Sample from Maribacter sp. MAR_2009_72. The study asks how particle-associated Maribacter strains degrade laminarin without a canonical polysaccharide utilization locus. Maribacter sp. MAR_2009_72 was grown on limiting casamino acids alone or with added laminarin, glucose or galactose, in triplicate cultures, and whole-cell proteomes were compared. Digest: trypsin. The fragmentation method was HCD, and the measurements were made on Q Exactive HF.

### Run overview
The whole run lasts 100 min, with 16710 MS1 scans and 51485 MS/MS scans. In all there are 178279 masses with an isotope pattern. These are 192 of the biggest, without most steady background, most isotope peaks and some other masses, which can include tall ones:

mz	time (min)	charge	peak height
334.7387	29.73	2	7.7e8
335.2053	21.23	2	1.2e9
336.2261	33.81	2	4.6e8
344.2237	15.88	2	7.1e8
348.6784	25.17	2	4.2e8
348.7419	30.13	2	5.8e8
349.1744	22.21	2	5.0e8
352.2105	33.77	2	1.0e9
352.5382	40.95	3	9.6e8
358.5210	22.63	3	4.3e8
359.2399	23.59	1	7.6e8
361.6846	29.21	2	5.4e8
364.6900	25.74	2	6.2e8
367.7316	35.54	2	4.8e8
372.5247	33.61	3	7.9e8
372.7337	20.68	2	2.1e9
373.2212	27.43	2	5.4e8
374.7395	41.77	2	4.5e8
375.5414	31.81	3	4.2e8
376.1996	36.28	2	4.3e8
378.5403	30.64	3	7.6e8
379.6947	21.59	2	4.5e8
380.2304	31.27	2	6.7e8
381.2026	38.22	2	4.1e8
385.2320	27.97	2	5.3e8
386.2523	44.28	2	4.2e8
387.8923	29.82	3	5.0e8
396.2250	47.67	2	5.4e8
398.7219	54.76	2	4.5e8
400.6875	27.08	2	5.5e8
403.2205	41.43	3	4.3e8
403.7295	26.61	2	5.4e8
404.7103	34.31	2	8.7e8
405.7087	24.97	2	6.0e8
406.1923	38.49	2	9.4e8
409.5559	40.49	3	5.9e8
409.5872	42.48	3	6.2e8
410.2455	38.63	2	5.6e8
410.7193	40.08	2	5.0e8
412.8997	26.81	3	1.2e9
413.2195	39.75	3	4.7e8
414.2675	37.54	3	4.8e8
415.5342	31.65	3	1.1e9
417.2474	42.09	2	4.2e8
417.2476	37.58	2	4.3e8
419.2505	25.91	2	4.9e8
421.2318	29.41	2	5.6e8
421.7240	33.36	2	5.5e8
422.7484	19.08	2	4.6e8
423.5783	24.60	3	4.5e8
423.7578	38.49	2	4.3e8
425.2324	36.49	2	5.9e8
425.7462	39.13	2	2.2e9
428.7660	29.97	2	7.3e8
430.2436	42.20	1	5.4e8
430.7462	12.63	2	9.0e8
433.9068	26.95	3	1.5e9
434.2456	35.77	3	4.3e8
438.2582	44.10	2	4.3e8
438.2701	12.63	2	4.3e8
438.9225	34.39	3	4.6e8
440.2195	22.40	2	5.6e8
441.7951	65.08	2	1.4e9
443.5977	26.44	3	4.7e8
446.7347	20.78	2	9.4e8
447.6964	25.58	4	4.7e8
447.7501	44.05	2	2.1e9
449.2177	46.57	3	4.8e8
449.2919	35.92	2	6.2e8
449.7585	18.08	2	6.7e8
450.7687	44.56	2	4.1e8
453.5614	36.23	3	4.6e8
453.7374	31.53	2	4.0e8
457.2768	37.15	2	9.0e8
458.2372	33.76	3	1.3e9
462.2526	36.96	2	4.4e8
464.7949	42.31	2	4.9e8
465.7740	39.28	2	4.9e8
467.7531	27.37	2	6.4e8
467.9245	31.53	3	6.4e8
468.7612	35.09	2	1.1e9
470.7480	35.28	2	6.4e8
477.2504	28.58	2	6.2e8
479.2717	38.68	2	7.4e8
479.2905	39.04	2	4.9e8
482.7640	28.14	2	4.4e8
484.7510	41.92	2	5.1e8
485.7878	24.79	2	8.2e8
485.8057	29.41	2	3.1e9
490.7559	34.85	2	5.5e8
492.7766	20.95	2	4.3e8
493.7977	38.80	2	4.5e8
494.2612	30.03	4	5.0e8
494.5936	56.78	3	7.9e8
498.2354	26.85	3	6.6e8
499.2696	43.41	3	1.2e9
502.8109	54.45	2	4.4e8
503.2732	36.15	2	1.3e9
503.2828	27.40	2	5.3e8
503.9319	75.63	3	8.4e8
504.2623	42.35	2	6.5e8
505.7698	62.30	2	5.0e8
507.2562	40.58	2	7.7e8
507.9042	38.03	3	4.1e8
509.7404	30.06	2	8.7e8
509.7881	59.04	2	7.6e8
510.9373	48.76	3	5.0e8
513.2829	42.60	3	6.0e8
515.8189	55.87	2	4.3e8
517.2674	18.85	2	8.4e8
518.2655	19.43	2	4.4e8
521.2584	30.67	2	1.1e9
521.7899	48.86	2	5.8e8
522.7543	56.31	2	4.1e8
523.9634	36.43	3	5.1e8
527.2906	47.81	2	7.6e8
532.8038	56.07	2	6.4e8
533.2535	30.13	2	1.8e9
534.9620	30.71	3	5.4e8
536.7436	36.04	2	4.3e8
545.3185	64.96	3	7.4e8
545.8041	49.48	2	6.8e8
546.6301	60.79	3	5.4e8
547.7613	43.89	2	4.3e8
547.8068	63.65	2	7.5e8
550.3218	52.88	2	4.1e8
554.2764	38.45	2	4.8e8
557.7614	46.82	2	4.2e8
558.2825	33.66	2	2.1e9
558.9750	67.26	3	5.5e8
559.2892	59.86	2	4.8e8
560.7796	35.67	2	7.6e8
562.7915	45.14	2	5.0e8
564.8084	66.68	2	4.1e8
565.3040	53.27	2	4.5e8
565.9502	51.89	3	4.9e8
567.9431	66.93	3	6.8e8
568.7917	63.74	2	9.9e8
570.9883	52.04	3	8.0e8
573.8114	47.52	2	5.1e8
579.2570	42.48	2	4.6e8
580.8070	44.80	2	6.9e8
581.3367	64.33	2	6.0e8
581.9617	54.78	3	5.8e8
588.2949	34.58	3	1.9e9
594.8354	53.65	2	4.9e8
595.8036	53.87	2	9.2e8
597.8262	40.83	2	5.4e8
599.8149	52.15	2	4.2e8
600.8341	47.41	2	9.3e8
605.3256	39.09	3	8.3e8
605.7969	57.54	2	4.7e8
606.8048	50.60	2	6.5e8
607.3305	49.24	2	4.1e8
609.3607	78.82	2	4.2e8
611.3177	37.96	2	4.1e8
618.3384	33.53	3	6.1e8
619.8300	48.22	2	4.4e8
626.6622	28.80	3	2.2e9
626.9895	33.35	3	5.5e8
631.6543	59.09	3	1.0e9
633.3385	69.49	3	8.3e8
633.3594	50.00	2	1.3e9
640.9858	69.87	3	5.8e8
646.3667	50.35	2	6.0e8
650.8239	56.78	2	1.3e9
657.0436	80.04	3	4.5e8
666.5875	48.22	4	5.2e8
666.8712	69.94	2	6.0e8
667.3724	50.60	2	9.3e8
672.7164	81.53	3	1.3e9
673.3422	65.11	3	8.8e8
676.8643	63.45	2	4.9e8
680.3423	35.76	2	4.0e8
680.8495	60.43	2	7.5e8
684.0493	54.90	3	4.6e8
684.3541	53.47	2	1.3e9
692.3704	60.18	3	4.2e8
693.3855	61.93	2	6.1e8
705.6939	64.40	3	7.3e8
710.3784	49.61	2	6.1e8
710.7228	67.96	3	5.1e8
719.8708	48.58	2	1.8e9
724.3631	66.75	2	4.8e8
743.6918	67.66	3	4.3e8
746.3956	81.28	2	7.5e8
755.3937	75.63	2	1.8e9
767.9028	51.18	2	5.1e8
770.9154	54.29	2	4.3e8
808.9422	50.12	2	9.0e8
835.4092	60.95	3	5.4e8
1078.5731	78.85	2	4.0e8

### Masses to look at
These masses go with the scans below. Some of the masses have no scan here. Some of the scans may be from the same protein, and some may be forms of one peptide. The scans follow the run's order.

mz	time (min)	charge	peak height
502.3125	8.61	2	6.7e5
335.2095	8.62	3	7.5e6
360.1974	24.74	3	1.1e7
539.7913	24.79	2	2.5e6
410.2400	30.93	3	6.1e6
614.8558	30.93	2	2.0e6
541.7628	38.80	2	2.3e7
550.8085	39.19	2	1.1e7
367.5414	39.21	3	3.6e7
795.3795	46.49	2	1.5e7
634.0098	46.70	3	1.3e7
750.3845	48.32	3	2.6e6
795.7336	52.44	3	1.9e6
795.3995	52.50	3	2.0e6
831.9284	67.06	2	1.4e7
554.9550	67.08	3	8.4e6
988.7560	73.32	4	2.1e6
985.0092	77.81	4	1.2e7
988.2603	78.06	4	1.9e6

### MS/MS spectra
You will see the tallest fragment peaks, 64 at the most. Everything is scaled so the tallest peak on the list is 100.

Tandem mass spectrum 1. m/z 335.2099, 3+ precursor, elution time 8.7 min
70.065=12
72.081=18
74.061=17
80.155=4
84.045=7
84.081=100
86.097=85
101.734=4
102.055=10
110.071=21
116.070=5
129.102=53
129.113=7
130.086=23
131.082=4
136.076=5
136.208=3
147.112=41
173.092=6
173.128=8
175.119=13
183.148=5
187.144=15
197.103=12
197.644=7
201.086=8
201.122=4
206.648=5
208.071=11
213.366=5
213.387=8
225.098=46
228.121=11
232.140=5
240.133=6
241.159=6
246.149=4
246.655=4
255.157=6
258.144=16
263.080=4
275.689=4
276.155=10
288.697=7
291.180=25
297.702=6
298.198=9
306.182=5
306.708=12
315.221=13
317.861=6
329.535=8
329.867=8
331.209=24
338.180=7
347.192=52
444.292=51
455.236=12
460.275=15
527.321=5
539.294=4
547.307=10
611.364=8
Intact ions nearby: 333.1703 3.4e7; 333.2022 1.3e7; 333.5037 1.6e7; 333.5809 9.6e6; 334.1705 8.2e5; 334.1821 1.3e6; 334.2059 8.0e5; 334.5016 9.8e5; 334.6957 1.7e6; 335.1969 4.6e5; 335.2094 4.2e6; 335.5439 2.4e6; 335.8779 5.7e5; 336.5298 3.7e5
Fragment annotation: y1+ (147.112), y1++ (74.061), y2+ (276.155), y3+ (347.192), y4+ (460.275), y5+ (547.307), b2++ (129.102), y1-NH3+ (130.086), y2-H2O+ (258.144), b5-NH3+ (527.321), precursor-NH3+++ (329.535), Imm-V (72.081), Imm-E-H2O (84.045), Imm-K-NH3 (84.081), Imm-L/I (86.097), Imm-E (102.055), precursor-NH3+++ 13C (329.867)
Call: KKVTSLAEK
Probability correct: 0.99

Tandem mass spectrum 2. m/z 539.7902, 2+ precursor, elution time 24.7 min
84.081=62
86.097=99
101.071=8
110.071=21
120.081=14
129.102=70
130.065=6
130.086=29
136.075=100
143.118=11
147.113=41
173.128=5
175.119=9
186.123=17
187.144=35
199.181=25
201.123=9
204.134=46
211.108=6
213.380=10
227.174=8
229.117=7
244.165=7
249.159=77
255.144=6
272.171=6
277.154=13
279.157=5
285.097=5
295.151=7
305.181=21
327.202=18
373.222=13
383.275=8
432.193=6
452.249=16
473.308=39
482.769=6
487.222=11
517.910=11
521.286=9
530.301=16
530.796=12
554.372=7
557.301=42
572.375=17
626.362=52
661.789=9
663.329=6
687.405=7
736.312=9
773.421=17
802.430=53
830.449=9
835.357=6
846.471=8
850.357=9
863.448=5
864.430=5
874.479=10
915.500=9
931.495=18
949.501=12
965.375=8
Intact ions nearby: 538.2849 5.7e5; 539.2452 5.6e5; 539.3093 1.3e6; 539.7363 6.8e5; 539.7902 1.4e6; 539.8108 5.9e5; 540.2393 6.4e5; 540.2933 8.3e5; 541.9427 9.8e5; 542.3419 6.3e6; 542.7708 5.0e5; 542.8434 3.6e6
Fragment annotation: y1+ (147.113), y4+ (473.308), y5+ (572.375), y6+ (687.405), y7+ (802.430), b2+ (277.154), y1-H2O+ (129.102), y1-NH3+ (130.086), y5-H2O+ (554.372), a2+ (249.159), internal-PTK (327.202), Imm-K-NH3 (84.081), Imm-L/I (86.097), Imm-Y (136.075)
Call: YLDDVPTKK
Probability correct: 0.95

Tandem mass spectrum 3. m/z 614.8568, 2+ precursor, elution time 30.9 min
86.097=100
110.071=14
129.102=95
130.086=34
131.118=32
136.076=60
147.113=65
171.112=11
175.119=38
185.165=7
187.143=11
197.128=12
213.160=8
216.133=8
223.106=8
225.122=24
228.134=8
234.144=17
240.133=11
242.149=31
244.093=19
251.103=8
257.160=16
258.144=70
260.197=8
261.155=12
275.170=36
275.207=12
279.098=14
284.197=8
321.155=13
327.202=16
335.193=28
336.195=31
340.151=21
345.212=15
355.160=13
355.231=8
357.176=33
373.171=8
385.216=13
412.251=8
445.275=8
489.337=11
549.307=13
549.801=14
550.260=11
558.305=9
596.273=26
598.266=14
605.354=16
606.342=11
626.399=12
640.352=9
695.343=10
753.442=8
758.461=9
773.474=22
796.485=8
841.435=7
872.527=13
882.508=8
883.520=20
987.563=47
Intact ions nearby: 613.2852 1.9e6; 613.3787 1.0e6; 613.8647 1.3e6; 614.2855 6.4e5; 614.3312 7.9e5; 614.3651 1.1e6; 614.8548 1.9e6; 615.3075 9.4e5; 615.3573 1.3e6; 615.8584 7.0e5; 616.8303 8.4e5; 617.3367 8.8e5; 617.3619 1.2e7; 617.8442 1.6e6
Fragment annotation: y1+ (147.113), y2+ (275.207), y4+ (489.337), y5+ (626.399), y6+ (773.474), y7+ (872.527), y8+ (987.563), y9++ (558.305), b2+ (242.149), b3+ (357.176), b7+ (841.435), y1-H2O+ (129.102), y1-NH3+ (130.086), y9-H2O++ (549.307), y9-NH3++ (549.801), b2-NH3+ (225.122), b3-NH3+ (340.151), precursor-NH3++ (606.342), Imm-L/I (86.097), Imm-H (110.071)
Call: LQDVFHTIKK
Probability correct: 0.99
Source protein: Xaa-Pro dipeptidyl-peptidase C-terminal domain-containing protein (SAMN05192540_0411, A0A1H4JKF2, Maribacter dokdonensis)

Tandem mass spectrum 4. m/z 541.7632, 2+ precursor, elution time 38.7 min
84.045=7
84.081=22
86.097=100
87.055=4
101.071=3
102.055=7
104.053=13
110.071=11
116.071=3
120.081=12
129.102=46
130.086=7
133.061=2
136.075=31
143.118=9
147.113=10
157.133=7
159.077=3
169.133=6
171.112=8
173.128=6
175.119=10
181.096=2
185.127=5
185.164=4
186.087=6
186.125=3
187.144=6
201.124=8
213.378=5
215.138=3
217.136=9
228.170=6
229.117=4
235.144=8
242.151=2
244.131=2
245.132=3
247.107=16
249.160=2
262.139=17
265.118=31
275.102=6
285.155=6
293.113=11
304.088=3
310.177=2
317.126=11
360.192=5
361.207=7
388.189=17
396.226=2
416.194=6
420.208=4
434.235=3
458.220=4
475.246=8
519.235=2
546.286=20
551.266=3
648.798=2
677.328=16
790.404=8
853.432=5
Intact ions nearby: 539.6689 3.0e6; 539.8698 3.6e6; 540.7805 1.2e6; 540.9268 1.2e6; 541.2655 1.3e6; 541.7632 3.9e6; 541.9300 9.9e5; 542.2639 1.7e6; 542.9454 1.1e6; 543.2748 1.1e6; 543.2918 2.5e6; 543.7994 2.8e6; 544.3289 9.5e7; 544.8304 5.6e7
Fragment annotation: y2+ (262.139), y3+ (361.207), y4+ (475.246), y5+ (546.286), y6+ (677.328), y7+ (790.404), b2+ (293.113), y2-H2O+ (244.131), y4-NH3+ (458.220), b2-H2O+ (275.102), b3-H2O+ (388.189), a1+ (102.055), a2+ (265.118), internal-AN (186.087), internal-LM-CO (217.136), internal-VK (228.170), internal-LM (245.132), internal-ANV (285.155), internal-MAN (317.126), internal-MANV (416.194), Imm-E-H2O (84.045), Imm-K-NH3 (84.081), Imm-L/I (86.097), Imm-N (87.055), Imm-M (104.053), Imm-Y (136.075)
Call: EYLMANVKD
Probability correct: 0.99

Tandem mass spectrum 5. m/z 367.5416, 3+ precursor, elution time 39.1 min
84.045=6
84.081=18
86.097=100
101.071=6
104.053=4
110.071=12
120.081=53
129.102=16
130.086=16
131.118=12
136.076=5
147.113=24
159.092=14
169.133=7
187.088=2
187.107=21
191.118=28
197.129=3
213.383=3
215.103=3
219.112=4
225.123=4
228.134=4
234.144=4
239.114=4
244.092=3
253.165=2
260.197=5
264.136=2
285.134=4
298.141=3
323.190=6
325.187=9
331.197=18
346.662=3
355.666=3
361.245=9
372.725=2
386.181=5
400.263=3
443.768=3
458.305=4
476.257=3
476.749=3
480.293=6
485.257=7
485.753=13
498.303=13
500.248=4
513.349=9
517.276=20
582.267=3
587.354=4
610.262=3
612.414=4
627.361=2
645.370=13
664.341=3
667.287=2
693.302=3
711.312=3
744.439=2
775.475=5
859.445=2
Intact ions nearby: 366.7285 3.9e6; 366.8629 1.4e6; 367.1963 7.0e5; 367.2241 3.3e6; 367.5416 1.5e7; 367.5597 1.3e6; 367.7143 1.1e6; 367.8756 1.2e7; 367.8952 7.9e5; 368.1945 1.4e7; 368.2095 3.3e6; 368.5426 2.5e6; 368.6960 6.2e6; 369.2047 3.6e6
Against scan 3, this peptide measures about 128.10 Da lighter. Shared peaks include that scan's y1+. Shifted by that mass: scan 3's y4+ to 361.245 (y3+ here), y5+ to 498.303 (y4+ here), y6+ to 645.370 (y5+ here), y7+ to 744.439 (y6+ here).
Fragment annotation: y1+ (147.113), y2+ (260.197), y3+ (361.245), y4+ (498.303), y5+ (645.370), y5++ (323.190), y6+ (744.439), y6++ (372.725), y1-H2O+ (129.102), y1-NH3+ (130.086), y4-H2O+ (480.293), y5-H2O+ (627.361), y8-H2O++ (485.257), y8-NH3++ (485.753), b2-NH3+ (225.123), internal-DV-CO (187.107), internal-DV (215.103), internal-HT (239.114), internal-QD (244.092), internal-FH (285.134), internal-FHT (386.181), Imm-Q-NH3 (84.045), Imm-K-NH3 (84.081), Imm-L/I (86.097), Imm-Q (101.071), Imm-H (110.071), Imm-F (120.081)
Call: LQDVFHTIK
Probability correct: 0.99
Source protein: Xaa-Pro dipeptidyl-peptidase C-terminal domain-containing protein (SAMN05192540_0411, A0A1H4JKF2, Maribacter dokdonensis)

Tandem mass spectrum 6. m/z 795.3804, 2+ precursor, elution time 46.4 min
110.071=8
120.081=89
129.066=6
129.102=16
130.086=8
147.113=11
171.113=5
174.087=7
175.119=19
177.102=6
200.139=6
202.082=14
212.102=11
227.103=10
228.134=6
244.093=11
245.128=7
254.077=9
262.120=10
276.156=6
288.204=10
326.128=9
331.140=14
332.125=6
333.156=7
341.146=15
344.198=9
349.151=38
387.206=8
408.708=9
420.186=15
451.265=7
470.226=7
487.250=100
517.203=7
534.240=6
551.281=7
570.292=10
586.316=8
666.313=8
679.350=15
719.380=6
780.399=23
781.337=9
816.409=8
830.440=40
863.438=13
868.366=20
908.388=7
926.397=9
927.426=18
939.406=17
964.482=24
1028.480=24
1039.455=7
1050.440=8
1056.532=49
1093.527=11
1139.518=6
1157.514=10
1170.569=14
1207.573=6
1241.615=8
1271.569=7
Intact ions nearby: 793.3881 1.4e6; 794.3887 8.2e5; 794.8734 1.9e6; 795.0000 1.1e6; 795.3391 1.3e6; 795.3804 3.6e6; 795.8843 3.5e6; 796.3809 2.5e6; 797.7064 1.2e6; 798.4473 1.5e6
Fragment annotation: y1+ (147.113), y2+ (276.156), y4+ (487.250), y5+ (586.316), y7+ (830.440), y9+ (1056.532), y10+ (1170.569), y11+ (1241.615), b2+ (202.082), b3+ (349.151), b4+ (420.186), y1-H2O+ (129.102), y1-NH3+ (130.086), y4-NH3+ (470.226), b3-H2O+ (331.140), b3-NH3+ (332.125), b5-NH3+ (517.203), a2+ (174.087), internal-NP (212.102), internal-PE (227.103), internal-NE (244.093), internal-PF (245.128), internal-FAN (333.156), internal-NPE (341.146), internal-PFV (344.198), internal-PEPFV (570.292), Imm-F (120.081)
Call: NSFANPEPFVPNEK
Probability correct: 0.99
Source protein: Xaa-Pro dipeptidyl-peptidase C-terminal domain-containing protein (SAMN05192540_0411, A0A1H4JKF2, Maribacter dokdonensis)

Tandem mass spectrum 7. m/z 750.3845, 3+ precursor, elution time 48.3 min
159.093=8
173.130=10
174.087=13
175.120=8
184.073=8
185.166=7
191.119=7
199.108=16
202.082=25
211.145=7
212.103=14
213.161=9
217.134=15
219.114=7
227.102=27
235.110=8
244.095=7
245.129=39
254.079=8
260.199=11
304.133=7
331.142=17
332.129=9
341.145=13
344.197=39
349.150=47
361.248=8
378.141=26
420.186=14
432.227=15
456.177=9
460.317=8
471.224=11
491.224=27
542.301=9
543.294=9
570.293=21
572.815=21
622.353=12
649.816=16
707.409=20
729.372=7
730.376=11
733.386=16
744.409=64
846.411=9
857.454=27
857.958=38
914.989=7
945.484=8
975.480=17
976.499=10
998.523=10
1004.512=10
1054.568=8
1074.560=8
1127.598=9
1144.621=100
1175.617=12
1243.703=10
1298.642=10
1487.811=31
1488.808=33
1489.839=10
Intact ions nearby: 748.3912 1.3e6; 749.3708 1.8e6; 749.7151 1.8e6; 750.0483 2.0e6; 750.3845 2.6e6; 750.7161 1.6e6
Fragment annotation: y2+ (260.199), y3+ (361.248), y4+ (460.317), y10+ (1144.621), y10++ (572.815), y11+ (1243.703), y11++ (622.353), y13+ (1487.811), y13++ (744.409), y15++ (857.454), b2+ (202.082), b3+ (349.150), b4+ (420.186), y10-NH3+ (1127.598), b2-H2O+ (184.073), b3-H2O+ (331.142), b3-NH3+ (332.129), a2+ (174.087), internal-FA-CO (191.119), internal-PE-CO (199.108), internal-NP (212.103), internal-PF-CO (217.134), internal-FA (219.114), internal-PE (227.102), internal-SF (235.110), internal-NE (244.095), internal-PF (245.129), internal-NPE (341.145), internal-PFV (344.197), internal-PEPF (471.224), internal-PEPFV (570.293), y15++ 13C (857.958), y13+ 13C (1488.808)
Call: NSFANPEPFVPNEKTDVTIK picked at isotope +2
Probability correct: 0.98
Source protein: Xaa-Pro dipeptidyl-peptidase C-terminal domain-containing protein (SAMN05192540_0411, A0A1H4JKF2, Maribacter dokdonensis)

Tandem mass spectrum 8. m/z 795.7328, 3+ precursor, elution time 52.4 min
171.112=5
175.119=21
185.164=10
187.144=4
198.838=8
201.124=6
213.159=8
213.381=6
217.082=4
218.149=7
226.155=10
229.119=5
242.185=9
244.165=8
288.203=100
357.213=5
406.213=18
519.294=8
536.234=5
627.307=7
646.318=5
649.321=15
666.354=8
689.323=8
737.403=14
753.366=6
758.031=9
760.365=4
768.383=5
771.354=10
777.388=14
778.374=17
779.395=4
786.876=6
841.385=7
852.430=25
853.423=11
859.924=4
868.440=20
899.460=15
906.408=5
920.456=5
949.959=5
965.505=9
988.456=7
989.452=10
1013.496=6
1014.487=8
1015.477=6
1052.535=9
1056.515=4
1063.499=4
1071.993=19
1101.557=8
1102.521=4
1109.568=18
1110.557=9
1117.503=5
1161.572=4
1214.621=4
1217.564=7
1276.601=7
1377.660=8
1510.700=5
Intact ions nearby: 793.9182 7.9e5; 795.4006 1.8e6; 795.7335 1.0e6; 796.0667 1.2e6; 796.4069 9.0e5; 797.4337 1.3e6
Fragment annotation: y2+ (218.149), y4+ (406.213), y5+ (519.294), y6+ (666.354), y7+ (737.403), y8+ (852.430), y9+ (965.505), y10+ (1052.535), y11+ (1109.568), y15+ (1510.700), y17++ (868.440), y18++ (949.959), y19++ (1014.487), y20++ (1071.993), b2+ (242.185), b3+ (357.213), b5+ (649.321), b16++ (859.924), y2-NH3+ (201.124), y20-NH3++ (1063.499), b21-H2O++ (1110.557), internal-KDEY (536.234), internal-PKSENA (627.307)
Call: IKDEYPKSENAGSIDAFIGMAK picked at isotope +1
Probability correct: 0.99

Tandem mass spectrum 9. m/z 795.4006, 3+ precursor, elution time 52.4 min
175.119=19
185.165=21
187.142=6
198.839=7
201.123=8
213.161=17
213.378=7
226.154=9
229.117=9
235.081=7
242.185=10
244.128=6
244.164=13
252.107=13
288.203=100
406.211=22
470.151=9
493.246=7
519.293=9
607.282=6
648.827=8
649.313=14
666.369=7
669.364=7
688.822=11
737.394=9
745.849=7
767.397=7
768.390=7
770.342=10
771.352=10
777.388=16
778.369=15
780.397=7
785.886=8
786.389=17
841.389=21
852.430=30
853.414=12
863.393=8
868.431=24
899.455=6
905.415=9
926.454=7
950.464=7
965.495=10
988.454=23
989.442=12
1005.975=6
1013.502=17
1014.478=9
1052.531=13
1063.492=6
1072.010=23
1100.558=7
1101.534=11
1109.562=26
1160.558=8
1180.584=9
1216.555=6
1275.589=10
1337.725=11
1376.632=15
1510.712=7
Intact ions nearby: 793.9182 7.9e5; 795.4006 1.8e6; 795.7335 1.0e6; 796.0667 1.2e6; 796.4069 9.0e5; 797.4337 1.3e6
Fragment annotation: y4+ (406.211), y5+ (519.293), y6+ (666.369), y7+ (737.394), y8+ (852.430), y9+ (965.495), y10+ (1052.531), y11+ (1109.562), y12+ (1180.584), y15+ (1510.712), y17++ (868.431), y19++ (1014.478), y20++ (1072.010), b2+ (242.185), b5+ (649.313), b11+ (1275.589), y2-NH3+ (201.123), y19-NH3++ (1005.975), y20-NH3++ (1063.492)
Call: IKDEYPKSENAGSIDAFIGMAK
Probability correct: 0.99

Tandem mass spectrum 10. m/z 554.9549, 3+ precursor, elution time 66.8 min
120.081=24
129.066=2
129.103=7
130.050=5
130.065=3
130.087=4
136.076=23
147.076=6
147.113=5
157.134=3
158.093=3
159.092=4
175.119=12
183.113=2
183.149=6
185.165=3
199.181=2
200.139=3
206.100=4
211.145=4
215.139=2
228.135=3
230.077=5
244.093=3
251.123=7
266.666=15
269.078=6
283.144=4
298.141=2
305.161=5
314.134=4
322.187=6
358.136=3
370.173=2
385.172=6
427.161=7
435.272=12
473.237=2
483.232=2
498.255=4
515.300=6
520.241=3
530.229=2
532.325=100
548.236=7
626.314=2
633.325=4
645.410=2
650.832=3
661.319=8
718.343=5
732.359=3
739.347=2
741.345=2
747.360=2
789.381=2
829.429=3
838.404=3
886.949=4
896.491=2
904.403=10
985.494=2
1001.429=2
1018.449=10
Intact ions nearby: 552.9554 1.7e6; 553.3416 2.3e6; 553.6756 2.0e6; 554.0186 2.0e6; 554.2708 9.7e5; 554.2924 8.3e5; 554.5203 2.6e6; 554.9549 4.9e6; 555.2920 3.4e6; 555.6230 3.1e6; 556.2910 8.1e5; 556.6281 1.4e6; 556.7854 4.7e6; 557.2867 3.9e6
Fragment annotation: y1+ (175.119), y2+ (322.187), y3+ (435.272), y4+ (532.325), y4++ (266.666), y5+ (645.410), b5+ (548.236), b6+ (661.319), b7+ (718.343), b8+ (789.381), b9+ (904.403), b10+ (1018.449), y1-NH3+ (158.093), y2-NH3+ (305.161), y4-NH3+ (515.300), b3-H2O+ (358.136), b5-H2O+ (530.229), b10-NH3+ (1001.429), a5+ (520.241), a6+ (633.325), internal-GA (129.066), internal-IP-CO (183.149), internal-NI-CO (200.139), internal-IP (211.145), internal-NI (228.135), internal-DN (230.077), internal-GAD (244.093), internal-PDT (314.134), internal-PDTA (385.172), internal-PDTAI (498.255), Imm-F (120.081), Imm-Y (136.076)
Call: YPDTAIGADNIPLFR
Probability correct: 0.99

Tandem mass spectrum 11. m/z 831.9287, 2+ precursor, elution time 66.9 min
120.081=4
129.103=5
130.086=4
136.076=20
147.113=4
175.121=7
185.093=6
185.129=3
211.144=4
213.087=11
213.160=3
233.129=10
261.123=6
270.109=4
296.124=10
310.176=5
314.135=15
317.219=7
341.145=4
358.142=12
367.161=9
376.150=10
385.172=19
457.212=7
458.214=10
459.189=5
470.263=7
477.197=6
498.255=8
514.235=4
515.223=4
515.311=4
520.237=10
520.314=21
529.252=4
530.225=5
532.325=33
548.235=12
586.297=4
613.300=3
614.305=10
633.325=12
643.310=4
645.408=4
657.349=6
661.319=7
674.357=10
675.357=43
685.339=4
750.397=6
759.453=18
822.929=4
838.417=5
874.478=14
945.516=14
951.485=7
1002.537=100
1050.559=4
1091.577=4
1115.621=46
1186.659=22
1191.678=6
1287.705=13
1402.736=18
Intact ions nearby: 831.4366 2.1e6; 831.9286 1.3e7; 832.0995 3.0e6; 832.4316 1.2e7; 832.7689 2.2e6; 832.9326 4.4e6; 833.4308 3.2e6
The same neutral mass as scan 10, in a different charge state and at about the same time. The peaks in common include scan 10's b5+, b6+, y1+, y4+ and y5+.
Fragment annotation: y1+ (175.121), y4+ (532.325), y5+ (645.408), y6+ (759.453), y7+ (874.478), y8+ (945.516), y9+ (1002.537), y10+ (1115.621), y11+ (1186.659), y12+ (1287.705), y13+ (1402.736), y14++ (750.397), b2+ (261.123), b3+ (376.150), b4+ (477.197), b5+ (548.235), b6+ (661.319), b3-H2O+ (358.142), b4-H2O+ (459.189), b5-H2O+ (530.225), b6-H2O+ (643.310), a2+ (233.129), a5+ (520.237), a6+ (633.325), precursor-H2O++ (822.929), internal-PD-CO (185.093), internal-AI (185.129), internal-IP (211.144), internal-PD (213.087), internal-PDT-H2O (296.124), internal-PDT (314.135), internal-PDTA (385.172), internal-PDTAI (498.255), Imm-F (120.081), Imm-Y (136.076)
Call: YPDTAIGADNIPLFR
Probability correct: 0.99

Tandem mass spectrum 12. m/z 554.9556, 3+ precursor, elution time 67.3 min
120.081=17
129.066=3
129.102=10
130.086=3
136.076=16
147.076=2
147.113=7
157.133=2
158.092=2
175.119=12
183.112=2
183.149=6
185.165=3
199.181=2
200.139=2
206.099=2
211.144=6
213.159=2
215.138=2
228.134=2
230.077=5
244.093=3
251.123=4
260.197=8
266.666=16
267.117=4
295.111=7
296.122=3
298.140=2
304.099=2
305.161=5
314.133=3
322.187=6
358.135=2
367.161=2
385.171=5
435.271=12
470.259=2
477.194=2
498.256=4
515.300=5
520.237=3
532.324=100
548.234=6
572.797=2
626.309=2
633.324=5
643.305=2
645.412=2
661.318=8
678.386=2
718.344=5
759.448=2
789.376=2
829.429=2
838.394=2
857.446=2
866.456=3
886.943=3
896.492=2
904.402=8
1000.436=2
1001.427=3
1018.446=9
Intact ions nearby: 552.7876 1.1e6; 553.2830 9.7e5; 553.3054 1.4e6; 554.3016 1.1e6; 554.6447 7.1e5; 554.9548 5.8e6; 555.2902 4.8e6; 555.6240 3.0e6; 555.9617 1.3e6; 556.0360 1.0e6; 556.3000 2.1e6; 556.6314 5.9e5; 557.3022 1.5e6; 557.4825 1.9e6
The same precursor as scan 10. Shared peaks include that scan's b9+, b10+, y1+, y2+, y3+, y4+, y4++ and y5+.
Fragment annotation: y1+ (175.119), y2+ (322.187), y3+ (435.271), y4+ (532.324), y4++ (266.666), y5+ (645.412), y6+ (759.448), b4+ (477.194), b5+ (548.234), b6+ (661.318), b7+ (718.344), b8+ (789.376), b9+ (904.402), b10+ (1018.446), y1-NH3+ (158.092), y2-NH3+ (305.161), y4-NH3+ (515.300), y7-NH3+ (857.446), b3-H2O+ (358.135), b6-H2O+ (643.305), b10-H2O+ (1000.436), b10-NH3+ (1001.427), a5+ (520.237), a6+ (633.324), internal-GA (129.066), internal-IP-CO (183.149), internal-NI-CO (200.139), internal-IP (211.144), internal-NI (228.134), internal-DN (230.077), internal-GAD (244.093), internal-PDT-H2O (296.122), internal-PDT (314.133), internal-PDTA (385.171), internal-PDTAI (498.256), Imm-F (120.081), Imm-Y (136.076)
Call: YPDTAIGADNIPLFR
Probability correct: 0.99

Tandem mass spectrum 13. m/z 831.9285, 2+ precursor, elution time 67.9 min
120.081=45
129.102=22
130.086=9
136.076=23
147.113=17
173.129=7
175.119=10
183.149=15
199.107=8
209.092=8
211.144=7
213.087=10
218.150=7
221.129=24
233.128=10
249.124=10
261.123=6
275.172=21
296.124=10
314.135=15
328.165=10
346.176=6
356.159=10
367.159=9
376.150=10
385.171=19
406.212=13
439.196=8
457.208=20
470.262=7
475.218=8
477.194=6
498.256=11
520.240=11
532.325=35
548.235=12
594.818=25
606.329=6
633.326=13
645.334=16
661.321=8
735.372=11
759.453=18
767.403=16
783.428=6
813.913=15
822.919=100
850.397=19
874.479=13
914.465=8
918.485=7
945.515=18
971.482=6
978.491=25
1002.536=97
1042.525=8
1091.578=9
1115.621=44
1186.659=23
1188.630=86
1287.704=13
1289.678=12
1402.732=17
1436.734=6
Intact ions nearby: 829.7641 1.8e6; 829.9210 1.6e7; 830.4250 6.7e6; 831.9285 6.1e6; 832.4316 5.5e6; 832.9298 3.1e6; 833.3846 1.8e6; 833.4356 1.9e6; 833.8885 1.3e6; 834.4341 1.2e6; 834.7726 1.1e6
The same precursor as scan 11. Shared peaks include scan 11's y6+, y7+, y8+, y9+, y10+, y11+, y12+ and y13+.
Fragment annotation: y1+ (175.119), y4+ (532.325), y6+ (759.453), y7+ (874.479), y8+ (945.515), y9+ (1002.536), y10+ (1115.621), y11+ (1186.659), y12+ (1287.704), y13+ (1402.732), b2+ (261.123), b3+ (376.150), b4+ (477.194), b5+ (548.235), b6+ (661.321), a2+ (233.128), a5+ (520.240), a6+ (633.326), precursor-H2O++ (822.919), internal-IP-CO (183.149), internal-IP (211.144), internal-PD (213.087), internal-PDT-H2O (296.124), internal-PDT (314.135), internal-PDTA (385.171), internal-PDTAI (498.256), Imm-F (120.081), Imm-Y (136.076)
Call: YPDTAIGADNIPLFR
Probability correct: 0.99

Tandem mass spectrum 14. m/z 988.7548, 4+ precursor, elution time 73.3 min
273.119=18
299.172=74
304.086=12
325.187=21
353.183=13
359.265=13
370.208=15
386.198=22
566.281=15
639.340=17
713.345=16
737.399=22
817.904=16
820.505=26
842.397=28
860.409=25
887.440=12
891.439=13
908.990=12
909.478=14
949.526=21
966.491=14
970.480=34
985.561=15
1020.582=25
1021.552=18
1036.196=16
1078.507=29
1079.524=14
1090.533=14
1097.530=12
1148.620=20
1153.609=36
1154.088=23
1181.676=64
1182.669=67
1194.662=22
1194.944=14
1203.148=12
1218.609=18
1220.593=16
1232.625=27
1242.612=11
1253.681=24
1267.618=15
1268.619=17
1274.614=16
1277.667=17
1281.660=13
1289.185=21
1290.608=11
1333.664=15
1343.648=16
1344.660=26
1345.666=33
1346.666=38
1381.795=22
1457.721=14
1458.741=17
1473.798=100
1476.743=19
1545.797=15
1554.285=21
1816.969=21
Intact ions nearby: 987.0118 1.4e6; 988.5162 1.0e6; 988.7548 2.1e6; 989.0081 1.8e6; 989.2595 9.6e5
Fragment annotation: y3+ (359.265), y7+ (820.505), y8+ (949.526), y9+ (1020.582), y10+ (1148.620), y11+ (1277.667), y11++ (639.340), y13+ (1473.798), y13++ (737.399), y16+ (1816.969), y16++ (908.990), y27++ (1545.797), b3+ (299.172), b4+ (370.208), b8+ (860.409), b34+++ (1268.619), b4-NH3+ (353.183), b8-H2O+ (842.397)
Call: LNAATEM(ox)LPLSMTHWGNIHPFVPVEQAEGYQIVLK picked at isotope +2
Probability correct: 0.70
Other candidates: LNAATEM(ox)LPLSMTHWGN(deam)IHPFVPVEQAEGYQIVLK picked at isotope +1 [0.20]

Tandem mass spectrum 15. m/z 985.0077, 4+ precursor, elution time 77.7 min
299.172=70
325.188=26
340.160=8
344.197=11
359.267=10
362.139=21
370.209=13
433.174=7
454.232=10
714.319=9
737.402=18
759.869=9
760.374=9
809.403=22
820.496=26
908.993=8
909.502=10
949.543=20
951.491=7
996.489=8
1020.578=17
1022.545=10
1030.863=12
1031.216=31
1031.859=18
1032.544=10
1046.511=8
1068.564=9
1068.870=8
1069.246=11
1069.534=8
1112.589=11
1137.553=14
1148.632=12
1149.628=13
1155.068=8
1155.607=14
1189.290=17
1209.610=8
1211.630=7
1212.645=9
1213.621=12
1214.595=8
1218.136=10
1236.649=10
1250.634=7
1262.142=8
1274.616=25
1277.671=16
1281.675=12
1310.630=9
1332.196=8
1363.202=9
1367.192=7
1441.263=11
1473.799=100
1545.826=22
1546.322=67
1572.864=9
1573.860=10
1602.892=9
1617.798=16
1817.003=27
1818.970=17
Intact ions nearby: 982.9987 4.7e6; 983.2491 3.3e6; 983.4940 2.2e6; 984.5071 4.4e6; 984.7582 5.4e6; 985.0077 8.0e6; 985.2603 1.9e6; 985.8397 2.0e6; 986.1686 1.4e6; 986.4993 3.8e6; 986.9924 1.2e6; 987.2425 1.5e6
Fragment annotation: y3+ (359.267), y7+ (820.496), y8+ (949.543), y9+ (1020.578), y10+ (1148.632), y11+ (1277.671), y13+ (1473.799), y13++ (737.402), y14+ (1572.864), y16+ (1817.003), y16++ (908.993), y21++ (1212.645), y27+++ (1030.863), y28+++ (1068.564), b3+ (299.172), b4+ (370.209), b5-NH3+ (454.232), b7-NH3+ (714.319), internal-PFV (344.197), internal-TEM (362.139), internal-ATEM (433.174), y16++ 13C (909.502), y10+ 13C (1149.628), y14+ 13C (1573.860)
Call: LNAATEMLPLSMTHWGNIHPFVPVEQAEGYQIVLK picked at isotope +3
Probability correct: 0.80
Other candidates: LNAATEMLPLSMTHWGN(deam)IHPFVPVEQAEGYQIVLK picked at isotope +2 [0.10]

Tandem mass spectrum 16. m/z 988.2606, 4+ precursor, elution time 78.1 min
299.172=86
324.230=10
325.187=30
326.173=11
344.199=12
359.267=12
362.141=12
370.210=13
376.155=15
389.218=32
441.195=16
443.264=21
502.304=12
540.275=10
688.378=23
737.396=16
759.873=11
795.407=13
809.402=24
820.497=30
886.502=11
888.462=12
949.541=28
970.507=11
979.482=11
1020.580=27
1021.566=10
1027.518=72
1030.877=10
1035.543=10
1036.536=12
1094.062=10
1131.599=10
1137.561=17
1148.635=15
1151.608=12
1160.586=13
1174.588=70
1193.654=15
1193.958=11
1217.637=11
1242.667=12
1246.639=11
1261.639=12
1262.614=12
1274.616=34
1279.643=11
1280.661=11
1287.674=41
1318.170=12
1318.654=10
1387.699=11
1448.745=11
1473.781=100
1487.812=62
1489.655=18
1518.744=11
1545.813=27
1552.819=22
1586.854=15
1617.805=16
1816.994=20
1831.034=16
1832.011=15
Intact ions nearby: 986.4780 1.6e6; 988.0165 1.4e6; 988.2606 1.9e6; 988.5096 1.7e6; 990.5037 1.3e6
Fragment annotation: y3+ (359.267), y7+ (820.497), y8+ (949.541), y9+ (1020.580), y10+ (1148.635), y13+ (1473.781), y13++ (737.396), y16+ (1816.994), y27++ (1545.813), y27+++ (1030.877), y30+++ (1160.586), y34+++ (1279.643), b3+ (299.172), b4+ (370.210), y10-NH3+ (1131.599), internal-LPL (324.230), internal-PVE (326.173), internal-PFV (344.199), internal-FVPV (443.264)
Call: LNAATEM(ox)LPLSMTHWGNIHPFVPVEQAEGYQIVLK
Probability correct: 0.55
Other candidates: LNAATEMLPLSM(ox)THWGNIHPFVPVEQAEGYQIVLK [0.35]

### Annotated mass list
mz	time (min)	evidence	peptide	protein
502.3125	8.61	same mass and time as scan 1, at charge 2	KKVTSLAEK	-
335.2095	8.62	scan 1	KKVTSLAEK	-
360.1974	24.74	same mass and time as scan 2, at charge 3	YLDDVPTKK	-
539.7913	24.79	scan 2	YLDDVPTKK	-
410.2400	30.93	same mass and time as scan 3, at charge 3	LQDVFHTIKK	Xaa-Pro dipeptidyl-peptidase C-terminal domain-containing protein (A0A1H4JKF2)
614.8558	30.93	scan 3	LQDVFHTIKK	Xaa-Pro dipeptidyl-peptidase C-terminal domain-containing protein (A0A1H4JKF2)
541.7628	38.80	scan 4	EYLMANVKD	-
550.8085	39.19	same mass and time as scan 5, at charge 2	LQDVFHTIK	Xaa-Pro dipeptidyl-peptidase C-terminal domain-containing protein (A0A1H4JKF2)
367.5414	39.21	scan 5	LQDVFHTIK	Xaa-Pro dipeptidyl-peptidase C-terminal domain-containing protein (A0A1H4JKF2)
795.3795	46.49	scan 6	NSFANPEPFVPNEK	Xaa-Pro dipeptidyl-peptidase C-terminal domain-containing protein (A0A1H4JKF2)
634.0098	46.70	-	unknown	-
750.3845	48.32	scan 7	NSFANPEPFVPNEKTDVTIK picked at isotope +2	Xaa-Pro dipeptidyl-peptidase C-terminal domain-containing protein (A0A1H4JKF2)
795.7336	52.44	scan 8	IKDEYPKSENAGSIDAFIGMAK picked at isotope +1	-
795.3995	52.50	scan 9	IKDEYPKSENAGSIDAFIGMAK	-
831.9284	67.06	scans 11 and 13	YPDTAIGADNIPLFR	-
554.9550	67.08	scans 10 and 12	YPDTAIGADNIPLFR	-
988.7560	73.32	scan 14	LNAATEM(ox)LPLSMTHWGNIHPFVPVEQAEGYQIVLK picked at isotope +2 (uncertain)	-
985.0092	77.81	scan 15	LNAATEMLPLSMTHWGNIHPFVPVEQAEGYQIVLK picked at isotope +3 (uncertain)	-
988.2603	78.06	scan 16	LNAATEM(ox)LPLSMTHWGNIHPFVPVEQAEGYQIVLK (site uncertain)	-

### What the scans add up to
- Scans 3, 5, 6 and 7: 4 peptides of Xaa-Pro dipeptidyl-peptidase C-terminal domain-containing protein (SAMN05192540_0411, A0A1H4JKF2, Maribacter dokdonensis). These scans cover residues 564-593 of its 647 residues.